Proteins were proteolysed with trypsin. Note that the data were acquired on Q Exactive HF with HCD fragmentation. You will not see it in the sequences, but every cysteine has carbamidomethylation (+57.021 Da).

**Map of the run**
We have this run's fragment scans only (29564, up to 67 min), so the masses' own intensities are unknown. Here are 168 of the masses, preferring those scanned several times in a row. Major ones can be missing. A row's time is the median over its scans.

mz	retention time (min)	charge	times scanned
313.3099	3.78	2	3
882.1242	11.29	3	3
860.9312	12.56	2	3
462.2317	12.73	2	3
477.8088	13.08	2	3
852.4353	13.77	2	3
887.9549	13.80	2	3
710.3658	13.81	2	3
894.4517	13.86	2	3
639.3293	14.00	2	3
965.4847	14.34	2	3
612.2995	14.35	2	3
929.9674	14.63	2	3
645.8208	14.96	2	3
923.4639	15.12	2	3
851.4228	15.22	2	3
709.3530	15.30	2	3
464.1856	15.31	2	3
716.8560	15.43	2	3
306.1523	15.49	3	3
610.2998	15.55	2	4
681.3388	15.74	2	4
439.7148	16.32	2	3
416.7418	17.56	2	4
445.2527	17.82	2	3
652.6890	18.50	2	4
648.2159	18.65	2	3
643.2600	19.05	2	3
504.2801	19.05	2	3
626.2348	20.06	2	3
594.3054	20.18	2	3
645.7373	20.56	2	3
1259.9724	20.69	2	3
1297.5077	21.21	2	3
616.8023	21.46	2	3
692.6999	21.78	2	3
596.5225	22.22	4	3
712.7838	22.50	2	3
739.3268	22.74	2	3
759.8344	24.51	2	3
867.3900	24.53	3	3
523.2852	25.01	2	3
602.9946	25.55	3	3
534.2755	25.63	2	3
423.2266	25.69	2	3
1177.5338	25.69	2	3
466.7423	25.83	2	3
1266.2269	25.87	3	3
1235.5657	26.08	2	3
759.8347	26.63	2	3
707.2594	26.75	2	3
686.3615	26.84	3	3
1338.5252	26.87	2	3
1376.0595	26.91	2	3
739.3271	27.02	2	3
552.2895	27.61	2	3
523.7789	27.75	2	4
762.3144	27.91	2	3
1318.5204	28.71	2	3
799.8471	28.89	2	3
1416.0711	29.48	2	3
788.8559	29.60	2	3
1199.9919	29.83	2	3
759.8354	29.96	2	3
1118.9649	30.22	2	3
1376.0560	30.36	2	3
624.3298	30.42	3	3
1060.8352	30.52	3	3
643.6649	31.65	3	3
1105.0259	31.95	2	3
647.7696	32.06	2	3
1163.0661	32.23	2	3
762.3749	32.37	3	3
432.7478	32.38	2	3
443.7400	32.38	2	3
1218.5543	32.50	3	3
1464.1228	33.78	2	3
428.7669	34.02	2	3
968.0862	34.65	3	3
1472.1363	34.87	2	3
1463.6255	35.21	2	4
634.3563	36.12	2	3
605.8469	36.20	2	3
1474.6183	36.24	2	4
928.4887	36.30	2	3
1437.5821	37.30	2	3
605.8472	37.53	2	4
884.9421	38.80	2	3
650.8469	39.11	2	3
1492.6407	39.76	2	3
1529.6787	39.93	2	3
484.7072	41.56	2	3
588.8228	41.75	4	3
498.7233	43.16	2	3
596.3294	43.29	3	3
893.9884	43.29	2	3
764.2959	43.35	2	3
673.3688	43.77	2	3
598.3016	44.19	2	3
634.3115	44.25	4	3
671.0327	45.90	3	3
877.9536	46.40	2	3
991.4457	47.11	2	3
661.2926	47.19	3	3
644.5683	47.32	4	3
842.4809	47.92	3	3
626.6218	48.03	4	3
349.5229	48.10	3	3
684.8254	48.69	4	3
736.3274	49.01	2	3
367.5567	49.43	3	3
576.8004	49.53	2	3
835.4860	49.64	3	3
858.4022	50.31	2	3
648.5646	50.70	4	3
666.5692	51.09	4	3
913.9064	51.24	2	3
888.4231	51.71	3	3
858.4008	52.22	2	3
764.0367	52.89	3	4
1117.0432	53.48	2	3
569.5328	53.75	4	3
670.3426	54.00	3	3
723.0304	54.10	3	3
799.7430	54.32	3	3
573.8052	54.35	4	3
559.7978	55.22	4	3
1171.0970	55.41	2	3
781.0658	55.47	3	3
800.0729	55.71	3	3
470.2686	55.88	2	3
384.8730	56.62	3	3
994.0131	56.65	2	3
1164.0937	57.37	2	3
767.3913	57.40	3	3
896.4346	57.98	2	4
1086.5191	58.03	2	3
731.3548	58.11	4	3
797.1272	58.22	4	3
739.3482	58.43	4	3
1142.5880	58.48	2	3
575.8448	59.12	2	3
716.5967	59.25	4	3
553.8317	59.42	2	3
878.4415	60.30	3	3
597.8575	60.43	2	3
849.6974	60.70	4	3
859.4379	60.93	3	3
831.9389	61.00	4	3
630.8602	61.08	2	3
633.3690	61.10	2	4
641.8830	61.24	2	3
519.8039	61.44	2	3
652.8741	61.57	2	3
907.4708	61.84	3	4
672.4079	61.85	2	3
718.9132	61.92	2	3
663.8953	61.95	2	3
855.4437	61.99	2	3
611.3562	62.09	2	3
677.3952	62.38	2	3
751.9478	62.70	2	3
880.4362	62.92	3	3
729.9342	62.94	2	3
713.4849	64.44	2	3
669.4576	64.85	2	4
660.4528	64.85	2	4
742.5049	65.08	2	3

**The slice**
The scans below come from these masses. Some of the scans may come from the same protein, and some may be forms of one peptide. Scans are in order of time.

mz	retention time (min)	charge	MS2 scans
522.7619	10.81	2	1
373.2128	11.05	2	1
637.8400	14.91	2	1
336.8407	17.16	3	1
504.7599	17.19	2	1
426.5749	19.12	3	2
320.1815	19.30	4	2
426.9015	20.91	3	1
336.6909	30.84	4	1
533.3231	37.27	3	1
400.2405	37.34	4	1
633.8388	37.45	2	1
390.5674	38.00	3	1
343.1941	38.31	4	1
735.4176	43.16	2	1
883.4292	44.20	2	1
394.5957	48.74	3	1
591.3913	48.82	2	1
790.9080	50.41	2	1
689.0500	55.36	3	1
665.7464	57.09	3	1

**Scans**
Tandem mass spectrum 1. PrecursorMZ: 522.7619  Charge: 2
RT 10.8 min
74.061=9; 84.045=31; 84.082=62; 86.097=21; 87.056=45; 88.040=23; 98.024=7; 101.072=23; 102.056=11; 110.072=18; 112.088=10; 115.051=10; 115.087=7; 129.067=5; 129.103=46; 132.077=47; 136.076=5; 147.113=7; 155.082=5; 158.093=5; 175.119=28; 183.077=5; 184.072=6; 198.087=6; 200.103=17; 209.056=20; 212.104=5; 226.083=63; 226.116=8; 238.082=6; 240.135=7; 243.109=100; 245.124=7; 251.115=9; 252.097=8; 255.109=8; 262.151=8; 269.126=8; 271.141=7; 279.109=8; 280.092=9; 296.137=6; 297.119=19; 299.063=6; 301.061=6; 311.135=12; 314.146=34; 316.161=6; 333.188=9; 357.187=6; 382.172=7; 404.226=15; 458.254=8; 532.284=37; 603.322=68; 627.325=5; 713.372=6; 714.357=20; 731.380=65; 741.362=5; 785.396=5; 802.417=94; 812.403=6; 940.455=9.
First choice: NQAQAGAAASR (99%)
Fragment assignments:
175.119: y1
262.151: y2
333.188: y3
404.226: y4
532.284: y6
603.322: y7
731.380: y8
802.417: y9
243.109: b2
314.146: b3
158.093: y1-NH3
245.124: y2-NH3
316.161: y3-NH3
713.372: y8-H2O
714.357: y8-NH3
357.187: y8-H2O 2+
785.396: y9-NH3
226.083: b2-NH3
296.137: b3-H2O
297.119: b3-NH3
87.056: a1
129.067: AG internal
200.103: QA internal
271.141: AQA internal
84.045: imm. Q-NH3
101.072: imm. Q
112.088: imm. R-NH3

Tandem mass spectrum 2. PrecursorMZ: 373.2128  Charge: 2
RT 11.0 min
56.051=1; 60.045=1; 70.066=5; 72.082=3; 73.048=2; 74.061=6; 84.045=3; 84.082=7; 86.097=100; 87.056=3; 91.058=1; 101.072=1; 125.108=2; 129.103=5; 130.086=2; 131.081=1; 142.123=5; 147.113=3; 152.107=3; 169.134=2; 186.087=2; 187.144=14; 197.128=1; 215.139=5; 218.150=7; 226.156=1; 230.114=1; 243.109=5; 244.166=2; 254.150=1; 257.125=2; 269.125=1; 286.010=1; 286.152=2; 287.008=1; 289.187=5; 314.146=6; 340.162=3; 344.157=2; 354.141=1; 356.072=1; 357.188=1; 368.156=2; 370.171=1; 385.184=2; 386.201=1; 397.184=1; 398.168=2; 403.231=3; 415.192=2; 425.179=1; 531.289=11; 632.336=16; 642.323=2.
First choice: LTGANAAK (99%)
Fragment assignments:
147.113: y1
218.150: y2
289.187: y3
403.231: y4
531.289: y6
632.336: y7
215.139: b2
129.103: y1-H2O
130.086: y1-NH3
386.201: y4-NH3
197.128: b2-H2O
254.150: b3-H2O
187.144: a2
244.166: a3
186.087: AN internal
230.114: TGA internal
243.109: GAN internal
257.125: ANA internal
314.146: GANA internal
344.157: TGAN internal
74.061: imm. T
84.082: imm. K-NH3
86.097: imm. L/I
87.056: imm. N

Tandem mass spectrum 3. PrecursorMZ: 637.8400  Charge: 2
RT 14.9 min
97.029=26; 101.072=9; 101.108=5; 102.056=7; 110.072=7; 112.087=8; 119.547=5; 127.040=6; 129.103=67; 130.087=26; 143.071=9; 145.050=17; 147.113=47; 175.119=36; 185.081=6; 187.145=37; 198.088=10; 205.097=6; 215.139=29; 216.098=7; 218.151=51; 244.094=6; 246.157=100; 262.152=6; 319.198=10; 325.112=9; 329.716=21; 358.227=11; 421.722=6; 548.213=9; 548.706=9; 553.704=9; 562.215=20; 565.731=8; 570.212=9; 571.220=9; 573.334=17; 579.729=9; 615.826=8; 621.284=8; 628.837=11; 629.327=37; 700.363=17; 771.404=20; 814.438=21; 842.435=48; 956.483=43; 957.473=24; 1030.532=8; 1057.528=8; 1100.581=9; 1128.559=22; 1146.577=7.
First choice: TLEREAAANTAK (99%)
Fragment assignments:
147.113: y1
218.151: y2
319.198: y3
215.139: b2
629.327: b5
700.363: b6
771.404: b7
842.435: b8
421.722: b8 2+
956.483: b9
1057.528: b10
1128.559: b11
129.103: y1-H2O
130.087: y1-NH3
187.145: a2
814.438: a8
628.837: precursor-H2O 2+
198.088: NT-H2O internal
216.098: NT internal
101.108: imm. K
102.056: imm. E
112.087: imm. R-NH3

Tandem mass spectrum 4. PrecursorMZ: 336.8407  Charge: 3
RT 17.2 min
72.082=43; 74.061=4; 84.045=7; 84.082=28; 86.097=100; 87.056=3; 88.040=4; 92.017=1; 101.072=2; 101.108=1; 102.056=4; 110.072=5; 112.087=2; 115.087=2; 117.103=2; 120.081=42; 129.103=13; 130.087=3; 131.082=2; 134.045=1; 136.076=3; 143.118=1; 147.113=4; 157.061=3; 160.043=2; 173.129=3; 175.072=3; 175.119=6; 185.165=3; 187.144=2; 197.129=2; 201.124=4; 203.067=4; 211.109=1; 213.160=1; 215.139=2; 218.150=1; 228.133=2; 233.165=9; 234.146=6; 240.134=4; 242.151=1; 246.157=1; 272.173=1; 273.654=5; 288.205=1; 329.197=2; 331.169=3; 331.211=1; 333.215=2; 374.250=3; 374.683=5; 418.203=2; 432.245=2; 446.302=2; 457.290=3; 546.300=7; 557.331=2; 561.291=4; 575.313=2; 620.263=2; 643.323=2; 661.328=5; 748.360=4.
First choice: FLSDGDRAK (99%)
Fragment assignments:
147.113: y1
74.061: y1 2+
218.150: y2
374.250: y3
546.300: y5
273.654: y5 2+
661.328: y6
331.169: y6 2+
748.360: y7
374.683: y7 2+
129.103: y1-H2O
130.087: y1-NH3
201.124: y2-NH3
643.323: y6-H2O
233.165: a2
175.072: SD-CO internal
203.067: SD internal
84.082: imm. K-NH3
86.097: imm. L/I
88.040: imm. D
101.108: imm. K
112.087: imm. R-NH3
120.081: imm. F

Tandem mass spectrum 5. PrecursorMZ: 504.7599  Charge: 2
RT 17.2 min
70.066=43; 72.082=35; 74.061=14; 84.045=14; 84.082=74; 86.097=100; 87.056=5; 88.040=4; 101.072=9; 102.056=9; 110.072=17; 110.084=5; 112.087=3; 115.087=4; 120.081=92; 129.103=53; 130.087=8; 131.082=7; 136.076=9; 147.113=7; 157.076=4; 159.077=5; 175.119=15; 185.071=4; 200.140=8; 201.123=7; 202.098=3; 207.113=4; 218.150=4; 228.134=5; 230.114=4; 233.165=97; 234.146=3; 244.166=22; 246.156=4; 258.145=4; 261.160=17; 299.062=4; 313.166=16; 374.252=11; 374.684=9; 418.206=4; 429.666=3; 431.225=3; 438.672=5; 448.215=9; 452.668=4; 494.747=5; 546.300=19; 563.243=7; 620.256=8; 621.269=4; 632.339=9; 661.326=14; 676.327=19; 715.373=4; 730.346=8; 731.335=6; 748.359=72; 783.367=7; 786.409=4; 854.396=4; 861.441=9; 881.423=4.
Same neutral mass as scan 4, at another charge and at about the same time. Shared peaks include that scan's y1, y2, y3, y5, y6, y7 and y7 2+.
First choice: FLSDGDRAK (99%)
Fragment assignments:
147.113: y1
218.150: y2
374.252: y3
546.300: y5
661.326: y6
748.359: y7
374.684: y7 2+
861.441: y8
431.225: y8 2+
261.160: b2
129.103: y1-H2O
130.087: y1-NH3
200.140: y2-H2O
201.123: y2-NH3
730.346: y7-H2O
731.335: y7-NH3
233.165: a2
84.082: imm. K-NH3
86.097: imm. L/I
88.040: imm. D
112.087: imm. R-NH3
120.081: imm. F

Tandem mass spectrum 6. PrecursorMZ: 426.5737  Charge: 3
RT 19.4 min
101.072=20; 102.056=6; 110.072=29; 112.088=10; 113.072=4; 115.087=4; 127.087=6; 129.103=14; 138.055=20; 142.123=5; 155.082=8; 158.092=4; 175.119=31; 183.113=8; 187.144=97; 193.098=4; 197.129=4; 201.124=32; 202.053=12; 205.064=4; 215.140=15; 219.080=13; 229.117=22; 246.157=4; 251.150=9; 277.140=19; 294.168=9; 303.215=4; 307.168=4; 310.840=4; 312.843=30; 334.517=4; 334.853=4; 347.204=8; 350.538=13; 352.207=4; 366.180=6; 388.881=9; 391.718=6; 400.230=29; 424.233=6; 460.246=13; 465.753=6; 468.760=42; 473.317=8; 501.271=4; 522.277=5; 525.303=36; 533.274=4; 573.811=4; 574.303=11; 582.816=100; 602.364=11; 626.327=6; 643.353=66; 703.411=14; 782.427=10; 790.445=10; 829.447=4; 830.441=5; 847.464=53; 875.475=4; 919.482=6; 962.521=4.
First choice: IDIHRPAQTAR (99%)
Fragment assignments:
175.119: y1
246.157: y2
347.204: y3
643.353: y6
400.230: y7 2+
468.760: y8 2+
312.843: y8 3+
525.303: y9 2+
350.538: y9 3+
582.816: y10 2+
388.881: y10 3+
229.117: b2
158.092: y1-NH3
626.327: y6-NH3
782.427: y7-NH3
391.718: y7-NH3 2+
919.482: y8-NH3
460.246: y8-NH3 2+
573.811: y10-H2O 2+
574.303: y10-NH3 2+
201.124: a2
251.150: IH internal
294.168: HR internal
366.180: DIH internal
522.277: DIHR internal
101.072: imm. Q
110.072: imm. H
112.088: imm. R-NH3

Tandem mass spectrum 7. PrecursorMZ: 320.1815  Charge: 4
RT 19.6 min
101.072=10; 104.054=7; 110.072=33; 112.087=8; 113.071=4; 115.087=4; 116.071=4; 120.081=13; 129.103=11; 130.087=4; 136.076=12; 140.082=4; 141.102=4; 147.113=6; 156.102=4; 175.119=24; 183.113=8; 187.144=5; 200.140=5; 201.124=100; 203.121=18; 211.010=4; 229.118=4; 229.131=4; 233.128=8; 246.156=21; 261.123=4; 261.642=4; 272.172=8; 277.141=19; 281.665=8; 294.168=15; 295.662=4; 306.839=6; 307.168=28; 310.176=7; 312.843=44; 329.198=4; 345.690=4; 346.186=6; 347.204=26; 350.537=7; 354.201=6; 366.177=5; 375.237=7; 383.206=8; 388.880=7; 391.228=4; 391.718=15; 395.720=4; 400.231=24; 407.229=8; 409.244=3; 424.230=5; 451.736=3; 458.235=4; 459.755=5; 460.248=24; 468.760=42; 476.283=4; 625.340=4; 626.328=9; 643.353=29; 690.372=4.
The same neutral mass as scan 6, at another charge and at about the same time. Recurring here: that scan's y2, y3, y6, y7 2+, y8 2+, y8 3+, y9 3+ and y10 3+.
First choice: IDIHRPAQTAR (99%)
Fragment assignments:
175.119: y1
246.156: y2
347.204: y3
643.353: y6
400.231: y7 2+
468.760: y8 2+
312.843: y8 3+
350.537: y9 3+
388.880: y10 3+
229.118: b2
229.131: y2-NH3
458.235: y4-NH3
625.340: y6-H2O
626.328: y6-NH3
391.228: y7-H2O 2+
391.718: y7-NH3 2+
459.755: y8-H2O 2+
460.248: y8-NH3 2+
201.124: a2
294.168: HR internal
366.177: DIH internal
101.072: imm. Q
110.072: imm. H
112.087: imm. R-NH3

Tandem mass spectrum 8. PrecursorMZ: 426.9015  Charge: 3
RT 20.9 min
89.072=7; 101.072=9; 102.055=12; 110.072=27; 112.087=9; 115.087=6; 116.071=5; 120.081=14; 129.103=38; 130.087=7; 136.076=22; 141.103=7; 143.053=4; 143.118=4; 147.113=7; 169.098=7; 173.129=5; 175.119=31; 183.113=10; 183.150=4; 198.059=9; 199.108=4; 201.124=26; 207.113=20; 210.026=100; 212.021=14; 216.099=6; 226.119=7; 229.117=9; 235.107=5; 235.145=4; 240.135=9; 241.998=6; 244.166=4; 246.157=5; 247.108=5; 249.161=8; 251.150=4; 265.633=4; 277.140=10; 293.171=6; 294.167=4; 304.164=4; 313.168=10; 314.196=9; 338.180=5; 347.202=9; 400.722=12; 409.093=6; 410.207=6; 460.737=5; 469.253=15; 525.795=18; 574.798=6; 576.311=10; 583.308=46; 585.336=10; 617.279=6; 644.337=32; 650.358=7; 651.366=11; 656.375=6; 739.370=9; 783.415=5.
Against scan 6, the neutral mass is about 0.98 Da heavier. The peaks in common include that scan's b2, y1, y2 and y3. Shifted by that mass, divided by the ion's charge: that scan's y6 to 644.337, y7 2+ to 400.722, y8 2+ to 469.253, y8 3+ to 313.168, y9 2+ to 525.795.
First choice: IDIHRPAQ[Deamidated]TAR (95%)
Fragment assignments:
175.119: y1
246.157: y2
347.202: y3
644.337: y6
400.722: y7 2+
469.253: y8 2+
313.168: y8 3+
525.795: y9 2+
583.308: y10 2+
229.117: b2
240.135: b4 2+
265.633: y5-NH3 2+
783.415: y7-NH3
460.737: y8-NH3 2+
574.798: y10-NH3 2+
201.124: a2
110.072: imm. H
112.087: imm. R-NH3

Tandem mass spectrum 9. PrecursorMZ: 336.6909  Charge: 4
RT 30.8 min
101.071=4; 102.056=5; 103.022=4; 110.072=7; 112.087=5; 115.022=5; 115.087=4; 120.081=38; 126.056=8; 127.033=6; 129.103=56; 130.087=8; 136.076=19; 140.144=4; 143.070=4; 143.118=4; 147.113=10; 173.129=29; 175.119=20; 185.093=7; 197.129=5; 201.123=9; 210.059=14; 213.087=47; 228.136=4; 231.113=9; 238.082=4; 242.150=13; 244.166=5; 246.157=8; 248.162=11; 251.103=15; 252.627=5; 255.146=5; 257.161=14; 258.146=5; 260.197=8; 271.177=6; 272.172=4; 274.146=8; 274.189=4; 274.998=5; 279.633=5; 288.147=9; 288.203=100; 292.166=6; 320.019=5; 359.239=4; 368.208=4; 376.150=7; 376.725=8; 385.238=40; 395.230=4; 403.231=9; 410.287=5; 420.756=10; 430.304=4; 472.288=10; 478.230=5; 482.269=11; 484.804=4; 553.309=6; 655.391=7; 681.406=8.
First choice: PDYKAPLRDIR (99%)
Fragment assignments:
175.119: y1
288.203: y2
403.231: y3
385.238: y6 2+
257.161: y6 3+
420.756: y7 2+
484.804: y8 2+
213.087: b2
376.150: b3
252.627: b4 2+
288.147: b5 2+
271.177: y2-NH3
655.391: y5-NH3
376.725: y6-NH3 2+
279.633: b5-NH3 2+
185.093: a2
292.166: YK internal
478.230: DYKA internal
482.269: PLRD internal
112.087: imm. R-NH3
136.076: imm. Y

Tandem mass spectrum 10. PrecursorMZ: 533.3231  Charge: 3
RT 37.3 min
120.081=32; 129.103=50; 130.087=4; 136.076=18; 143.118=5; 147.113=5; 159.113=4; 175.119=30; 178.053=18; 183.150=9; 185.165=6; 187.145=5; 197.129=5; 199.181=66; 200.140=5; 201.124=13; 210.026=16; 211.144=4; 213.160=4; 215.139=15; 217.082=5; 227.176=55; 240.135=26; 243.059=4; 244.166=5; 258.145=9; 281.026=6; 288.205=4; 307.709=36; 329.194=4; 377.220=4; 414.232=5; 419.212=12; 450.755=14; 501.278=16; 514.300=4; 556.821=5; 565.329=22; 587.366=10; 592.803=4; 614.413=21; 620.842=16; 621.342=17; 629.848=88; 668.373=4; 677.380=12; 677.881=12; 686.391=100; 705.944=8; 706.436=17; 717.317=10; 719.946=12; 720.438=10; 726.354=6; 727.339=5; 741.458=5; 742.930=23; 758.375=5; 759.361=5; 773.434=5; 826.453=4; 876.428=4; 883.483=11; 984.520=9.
First choice: ILIEKTGGGDGLRLR (90%)
Fragment assignments:
175.119: y1
288.205: y2
614.413: y5
307.709: y5 2+
450.755: y9 2+
501.278: y10 2+
565.329: y11 2+
629.848: y12 2+
686.391: y13 2+
742.930: y14 2+
227.176: b2
826.453: y8-NH3
883.483: y9-NH3
620.842: y12-H2O 2+
621.342: y12-NH3 2+
677.380: y13-H2O 2+
677.881: y13-NH3 2+
199.181: a2
240.135: EK-H2O internal
258.145: EK internal

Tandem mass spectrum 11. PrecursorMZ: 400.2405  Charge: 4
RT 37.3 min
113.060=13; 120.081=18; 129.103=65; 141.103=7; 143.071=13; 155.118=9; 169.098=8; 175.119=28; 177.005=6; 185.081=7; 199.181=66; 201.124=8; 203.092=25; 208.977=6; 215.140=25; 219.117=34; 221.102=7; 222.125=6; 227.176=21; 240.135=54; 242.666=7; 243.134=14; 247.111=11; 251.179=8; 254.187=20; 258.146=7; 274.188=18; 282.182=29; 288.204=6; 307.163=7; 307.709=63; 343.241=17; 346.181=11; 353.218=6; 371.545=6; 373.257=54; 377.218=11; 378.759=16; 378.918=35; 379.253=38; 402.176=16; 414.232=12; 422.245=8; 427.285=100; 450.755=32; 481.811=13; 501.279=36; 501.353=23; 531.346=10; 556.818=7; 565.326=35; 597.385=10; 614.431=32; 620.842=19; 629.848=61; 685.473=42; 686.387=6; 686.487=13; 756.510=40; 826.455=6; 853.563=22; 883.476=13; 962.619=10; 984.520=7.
Same neutral mass as scan 10, at another charge and at about the same time. Shared peaks include that scan's y1, y2, y5 2+, y9 2+, y10 2+, y11 2+, y12 2+ and y13 2+.
First choice: ILIEKTGGGDGLRLR (99%)
Fragment assignments:
175.119: y1
288.204: y2
307.709: y5 2+
422.245: y8 2+
450.755: y9 2+
501.279: y10 2+
565.326: y11 2+
377.218: y11 3+
629.848: y12 2+
686.387: y13 2+
227.176: b2
826.455: y8-NH3
883.476: y9-NH3
556.818: y11-NH3 2+
620.842: y12-H2O 2+
199.181: a2
Probable co-eluting peptide: M[Oxidation]VVPAALKVVR, 3+, precursor 400.25. Ions: b2 247.111, y2 274.188, b3 346.181, y3 373.257, y4 501.353, y6 685.473, y7 756.510, y8 853.563

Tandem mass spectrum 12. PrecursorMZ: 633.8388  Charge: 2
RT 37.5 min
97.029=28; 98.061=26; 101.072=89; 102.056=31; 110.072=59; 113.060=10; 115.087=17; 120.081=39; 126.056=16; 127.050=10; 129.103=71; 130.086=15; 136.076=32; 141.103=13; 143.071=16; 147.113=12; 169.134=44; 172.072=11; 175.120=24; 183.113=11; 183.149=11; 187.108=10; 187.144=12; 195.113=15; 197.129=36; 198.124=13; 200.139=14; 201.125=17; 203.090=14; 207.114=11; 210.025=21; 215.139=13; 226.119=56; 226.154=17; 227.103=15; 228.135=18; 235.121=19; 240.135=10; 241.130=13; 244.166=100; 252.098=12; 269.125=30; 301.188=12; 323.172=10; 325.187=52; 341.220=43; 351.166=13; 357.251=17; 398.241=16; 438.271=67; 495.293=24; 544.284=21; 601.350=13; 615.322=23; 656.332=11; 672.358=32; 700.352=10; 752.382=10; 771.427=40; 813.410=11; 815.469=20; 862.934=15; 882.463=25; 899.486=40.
First choice: GNPVQVEGELPK (99%)
Fragment assignments:
147.113: y1
244.166: y2
357.251: y3
672.358: y6
771.427: y7
899.486: y8
172.072: b2
269.125: b3
129.103: y1-H2O
130.086: y1-NH3
226.154: y2-H2O
882.463: y8-NH3
252.098: b3-NH3
351.166: b4-NH3
241.130: a3
325.187: PVQ internal
101.072: imm. Q
102.056: imm. E

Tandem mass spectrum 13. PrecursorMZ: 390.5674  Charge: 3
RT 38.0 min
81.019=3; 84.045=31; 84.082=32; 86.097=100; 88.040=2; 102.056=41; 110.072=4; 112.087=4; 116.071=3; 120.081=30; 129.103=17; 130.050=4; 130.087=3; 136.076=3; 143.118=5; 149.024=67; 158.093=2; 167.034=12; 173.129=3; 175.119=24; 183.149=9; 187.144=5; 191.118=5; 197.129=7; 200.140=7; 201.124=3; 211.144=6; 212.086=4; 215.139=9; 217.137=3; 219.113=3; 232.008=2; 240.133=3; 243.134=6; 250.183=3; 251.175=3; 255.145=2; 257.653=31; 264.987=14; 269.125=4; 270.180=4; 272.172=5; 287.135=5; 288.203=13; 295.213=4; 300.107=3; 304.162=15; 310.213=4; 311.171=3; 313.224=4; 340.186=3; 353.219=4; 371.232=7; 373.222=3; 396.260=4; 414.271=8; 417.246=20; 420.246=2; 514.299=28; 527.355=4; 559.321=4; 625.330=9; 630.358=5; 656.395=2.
First choice: AKITLEPLER (99%)
Fragment assignments:
175.119: y1
304.162: y2
417.246: y3
514.299: y4
257.653: y4 2+
200.140: b2
313.224: b3
414.271: b4
527.355: b5
656.395: b6
158.093: y1-NH3
287.135: y2-NH3
625.330: y5-H2O
295.213: b3-H2O
396.260: b4-H2O
340.186: LEP internal
84.045: imm. E-H2O
84.082: imm. K-NH3
86.097: imm. L/I
102.056: imm. E
112.087: imm. R-NH3

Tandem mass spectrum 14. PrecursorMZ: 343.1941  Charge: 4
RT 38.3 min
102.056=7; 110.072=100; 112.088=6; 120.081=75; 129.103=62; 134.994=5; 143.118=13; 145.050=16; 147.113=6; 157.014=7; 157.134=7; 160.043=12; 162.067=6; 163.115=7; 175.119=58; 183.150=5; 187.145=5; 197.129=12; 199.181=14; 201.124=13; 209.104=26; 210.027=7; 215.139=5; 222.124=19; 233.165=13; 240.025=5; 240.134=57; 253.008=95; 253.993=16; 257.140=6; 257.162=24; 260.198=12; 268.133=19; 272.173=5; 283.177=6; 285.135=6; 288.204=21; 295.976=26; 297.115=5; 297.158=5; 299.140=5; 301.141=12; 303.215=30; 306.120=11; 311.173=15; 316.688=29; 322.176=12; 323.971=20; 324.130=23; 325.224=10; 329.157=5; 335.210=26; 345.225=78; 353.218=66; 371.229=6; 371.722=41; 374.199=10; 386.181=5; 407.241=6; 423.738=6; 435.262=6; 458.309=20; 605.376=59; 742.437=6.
First choice: EKIADAHFIGIR (99%)
Fragment assignments:
175.119: y1
288.204: y2
345.225: y3
458.309: y4
605.376: y5
742.437: y6
371.722: y6 2+
407.241: y7 2+
371.229: b3
240.134: b2-H2O
353.218: b3-H2O
102.056: a1
209.104: AH internal
257.140: HF-CO internal
285.135: HF internal
324.130: DAH internal
110.072: imm. H
112.088: imm. R-NH3
120.081: imm. F

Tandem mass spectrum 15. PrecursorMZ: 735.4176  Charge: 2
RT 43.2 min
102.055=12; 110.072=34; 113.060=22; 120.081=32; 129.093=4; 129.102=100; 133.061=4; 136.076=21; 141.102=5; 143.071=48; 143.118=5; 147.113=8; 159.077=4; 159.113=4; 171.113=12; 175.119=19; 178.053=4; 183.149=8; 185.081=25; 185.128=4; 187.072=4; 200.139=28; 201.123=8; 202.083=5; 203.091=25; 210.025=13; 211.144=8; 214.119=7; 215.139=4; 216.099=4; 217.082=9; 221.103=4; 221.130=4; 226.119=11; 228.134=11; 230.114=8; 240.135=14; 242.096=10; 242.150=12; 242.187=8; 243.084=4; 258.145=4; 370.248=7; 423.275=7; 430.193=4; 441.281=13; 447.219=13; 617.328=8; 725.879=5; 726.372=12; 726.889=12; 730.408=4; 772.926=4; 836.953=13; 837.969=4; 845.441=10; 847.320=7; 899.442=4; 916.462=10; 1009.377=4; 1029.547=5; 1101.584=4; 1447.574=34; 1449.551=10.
First choice: VAAKALADLGLKEGN (99%)
Fragment assignments:
133.061: y1
447.219: y4
617.328: y6
730.408: y7
845.441: y8
916.462: y9
1029.547: y10
171.113: b2
242.150: b3
370.248: b4
441.281: b5
430.193: y4-NH3
899.442: y9-NH3
423.275: b5-H2O
143.118: a2
102.055: imm. E

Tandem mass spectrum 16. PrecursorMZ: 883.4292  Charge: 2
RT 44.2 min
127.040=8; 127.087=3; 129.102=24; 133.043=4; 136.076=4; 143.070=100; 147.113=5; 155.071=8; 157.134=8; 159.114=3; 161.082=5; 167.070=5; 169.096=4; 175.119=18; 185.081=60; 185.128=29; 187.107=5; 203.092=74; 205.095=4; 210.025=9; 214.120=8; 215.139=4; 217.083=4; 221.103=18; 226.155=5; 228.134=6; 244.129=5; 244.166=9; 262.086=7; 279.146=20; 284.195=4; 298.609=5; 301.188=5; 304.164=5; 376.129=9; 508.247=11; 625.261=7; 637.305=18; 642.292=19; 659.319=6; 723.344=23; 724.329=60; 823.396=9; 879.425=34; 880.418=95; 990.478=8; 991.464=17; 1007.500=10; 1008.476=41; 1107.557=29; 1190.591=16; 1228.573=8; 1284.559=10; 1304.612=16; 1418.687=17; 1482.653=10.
First choice: ALVNNM[Oxidation]VQGVSQ[Deamidated]GFER (98%)
Fragment assignments:
175.119: y1
304.164: y2
508.247: y4
637.305: y5
724.329: y6
823.396: y7
880.418: y8
1008.476: y9
1107.557: y10
1482.653: y13
185.128: b2
284.195: b3
659.319: b6
990.478: y9-H2O
991.464: y9-NH3
642.292: b6-NH3
157.134: a2
159.114: VS-CO internal
169.096: VS-H2O internal
187.107: VS internal
214.120: VN internal
217.083: SQ[Deamidated] internal
228.134: VQ internal
244.129: GVS internal
262.086: NM[Oxidation] internal
376.129: NNM[Oxidation] internal

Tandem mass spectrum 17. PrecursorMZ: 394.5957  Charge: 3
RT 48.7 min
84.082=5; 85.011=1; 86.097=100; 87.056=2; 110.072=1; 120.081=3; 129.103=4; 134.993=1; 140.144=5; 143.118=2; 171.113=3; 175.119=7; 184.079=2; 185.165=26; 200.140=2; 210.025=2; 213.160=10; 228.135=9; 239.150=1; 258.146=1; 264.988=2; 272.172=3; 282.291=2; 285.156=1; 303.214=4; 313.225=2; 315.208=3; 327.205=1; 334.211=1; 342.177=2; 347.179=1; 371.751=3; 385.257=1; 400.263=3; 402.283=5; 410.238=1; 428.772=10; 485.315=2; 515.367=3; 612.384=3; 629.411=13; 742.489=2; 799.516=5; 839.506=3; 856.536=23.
First choice: LVIGGLNLVKR (99%)
Fragment assignments:
175.119: y1
303.214: y2
402.283: y3
515.367: y4
629.411: y5
315.208: y5 2+
742.489: y6
371.751: y6 2+
799.516: y7
400.263: y7 2+
856.536: y8
428.772: y8 2+
485.315: y9 2+
213.160: b2
385.257: y3-NH3
612.384: y5-NH3
839.506: y8-NH3
185.165: a2
143.118: IG-CO internal
171.113: IG internal
200.140: LN-CO internal
228.135: LN internal
285.156: GLN internal
327.205: NLV internal
342.177: GGLN internal
84.082: imm. K-NH3
86.097: imm. L/I
87.056: imm. N

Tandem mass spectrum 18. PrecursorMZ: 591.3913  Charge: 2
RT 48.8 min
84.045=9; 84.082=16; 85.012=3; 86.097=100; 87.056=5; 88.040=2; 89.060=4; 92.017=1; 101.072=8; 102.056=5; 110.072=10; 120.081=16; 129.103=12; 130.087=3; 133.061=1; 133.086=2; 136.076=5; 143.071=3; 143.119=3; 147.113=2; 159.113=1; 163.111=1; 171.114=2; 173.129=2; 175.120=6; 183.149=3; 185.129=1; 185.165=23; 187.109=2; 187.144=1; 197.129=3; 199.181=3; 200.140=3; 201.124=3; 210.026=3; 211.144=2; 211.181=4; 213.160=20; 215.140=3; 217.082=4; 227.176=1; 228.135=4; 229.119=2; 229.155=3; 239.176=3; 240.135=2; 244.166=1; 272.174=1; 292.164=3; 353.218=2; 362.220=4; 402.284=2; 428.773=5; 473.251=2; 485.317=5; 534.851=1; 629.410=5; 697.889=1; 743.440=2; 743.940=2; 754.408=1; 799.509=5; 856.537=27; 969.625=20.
Same neutral mass as scan 17, at another charge and at about the same time. Recurring here: scan 17's b2, y1, y3, y5, y7, y8, y8 2+ and y9 2+.
First choice: LVIGGLNLVKR (99%)
Fragment assignments:
175.120: y1
402.284: y3
629.410: y5
799.509: y7
856.537: y8
428.773: y8 2+
969.625: y9
485.317: y9 2+
534.851: y10 2+
213.160: b2
185.165: a2
143.119: IG-CO internal
171.114: IG internal
200.140: LN-CO internal
228.135: LN internal
84.082: imm. K-NH3
86.097: imm. L/I
87.056: imm. N

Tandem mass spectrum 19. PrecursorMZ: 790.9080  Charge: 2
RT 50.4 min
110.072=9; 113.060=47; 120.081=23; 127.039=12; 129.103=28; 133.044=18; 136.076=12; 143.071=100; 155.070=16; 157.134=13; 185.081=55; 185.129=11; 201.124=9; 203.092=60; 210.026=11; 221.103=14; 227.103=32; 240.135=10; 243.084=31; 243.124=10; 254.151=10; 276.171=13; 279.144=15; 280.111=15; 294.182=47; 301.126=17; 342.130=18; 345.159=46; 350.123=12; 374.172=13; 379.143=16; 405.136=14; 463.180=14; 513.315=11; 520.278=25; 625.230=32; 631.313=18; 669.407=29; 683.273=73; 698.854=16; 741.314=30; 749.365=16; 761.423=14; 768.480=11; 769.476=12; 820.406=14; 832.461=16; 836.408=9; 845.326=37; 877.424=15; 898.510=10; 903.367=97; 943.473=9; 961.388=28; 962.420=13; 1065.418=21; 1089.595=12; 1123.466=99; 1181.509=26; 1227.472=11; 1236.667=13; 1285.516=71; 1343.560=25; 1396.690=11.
First choice: AICFKEALQPEFK (99%)
Fragment assignments:
294.182: y2
520.278: y4
761.423: y6
832.461: y7
1089.595: y9
1236.667: y10
1396.690: y11
698.854: y11 2+
185.129: b2
345.159: b3
749.365: b6
820.406: b7
129.103: y1-H2O
276.171: y2-H2O
631.313: y5-NH3
157.134: a2
120.081: imm. F
133.044: imm. C(cam)

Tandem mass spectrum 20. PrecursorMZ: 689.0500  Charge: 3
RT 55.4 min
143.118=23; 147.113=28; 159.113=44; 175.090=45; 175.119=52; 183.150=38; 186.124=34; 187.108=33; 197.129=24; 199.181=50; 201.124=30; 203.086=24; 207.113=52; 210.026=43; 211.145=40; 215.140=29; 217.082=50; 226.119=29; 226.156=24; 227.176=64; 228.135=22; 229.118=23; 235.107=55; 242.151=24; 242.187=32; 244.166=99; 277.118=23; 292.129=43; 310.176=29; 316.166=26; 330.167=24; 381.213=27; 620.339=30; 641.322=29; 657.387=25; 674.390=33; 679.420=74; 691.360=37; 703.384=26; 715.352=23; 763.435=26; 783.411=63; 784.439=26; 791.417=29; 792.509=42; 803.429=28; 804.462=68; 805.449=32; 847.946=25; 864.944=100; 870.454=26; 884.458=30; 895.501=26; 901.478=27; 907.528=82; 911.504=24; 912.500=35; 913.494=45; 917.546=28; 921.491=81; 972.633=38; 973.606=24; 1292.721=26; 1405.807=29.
First choice: AMSELKLGAASVDLGKLAYK (99%)
Fragment assignments:
147.113: y1
310.176: y2
381.213: y3
679.420: y6
792.509: y7
907.528: y8
1292.721: y13
1405.807: y14
203.086: b2
901.478: b9
884.458: b9-NH3
175.090: a2

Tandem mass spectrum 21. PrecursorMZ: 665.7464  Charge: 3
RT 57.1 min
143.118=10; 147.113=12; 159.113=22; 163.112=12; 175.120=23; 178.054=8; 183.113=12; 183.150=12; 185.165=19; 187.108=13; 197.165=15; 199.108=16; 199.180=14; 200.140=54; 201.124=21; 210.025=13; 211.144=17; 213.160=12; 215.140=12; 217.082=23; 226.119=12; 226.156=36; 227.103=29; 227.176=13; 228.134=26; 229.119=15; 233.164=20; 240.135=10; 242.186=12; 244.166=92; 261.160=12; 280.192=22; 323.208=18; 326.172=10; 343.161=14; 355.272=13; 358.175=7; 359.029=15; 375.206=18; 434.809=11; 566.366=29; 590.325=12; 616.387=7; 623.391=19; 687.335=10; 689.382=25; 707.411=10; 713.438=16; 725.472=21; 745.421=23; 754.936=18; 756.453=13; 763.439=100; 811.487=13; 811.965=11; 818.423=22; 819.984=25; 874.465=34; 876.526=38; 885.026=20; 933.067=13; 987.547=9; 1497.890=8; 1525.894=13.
First choice: KLIIPTTQDDVRLLIVR via the M+2 peak (90%)
Fragment assignments:
175.120: y1
434.809: y7 2+
763.439: y13 2+
819.984: y14 2+
876.526: y15 2+
933.067: y16 2+
242.186: b2
355.272: b3

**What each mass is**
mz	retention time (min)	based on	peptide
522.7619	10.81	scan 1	NQAQAGAAASR
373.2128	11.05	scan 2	LTGANAAK
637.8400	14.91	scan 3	TLEREAAANTAK
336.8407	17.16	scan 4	FLSDGDRAK
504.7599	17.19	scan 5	FLSDGDRAK
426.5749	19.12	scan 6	IDIHRPAQTAR
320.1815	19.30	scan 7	IDIHRPAQTAR
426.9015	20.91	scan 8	IDIHRPAQ[Deamidated]TAR
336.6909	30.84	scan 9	PDYKAPLRDIR
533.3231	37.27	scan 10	ILIEKTGGGDGLRLR
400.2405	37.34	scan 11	ILIEKTGGGDGLRLR
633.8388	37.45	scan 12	GNPVQVEGELPK
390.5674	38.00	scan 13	AKITLEPLER
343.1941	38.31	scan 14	EKIADAHFIGIR
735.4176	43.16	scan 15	VAAKALADLGLKEGN
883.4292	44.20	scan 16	ALVNNM[Oxidation]VQGVSQ[Deamidated]GFER
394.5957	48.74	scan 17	LVIGGLNLVKR
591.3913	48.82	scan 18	LVIGGLNLVKR
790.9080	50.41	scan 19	AICFKEALQPEFK
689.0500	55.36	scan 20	AMSELKLGAASVDLGKLAYK
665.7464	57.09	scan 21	KLIIPTTQDDVRLLIVR via the M+2 peak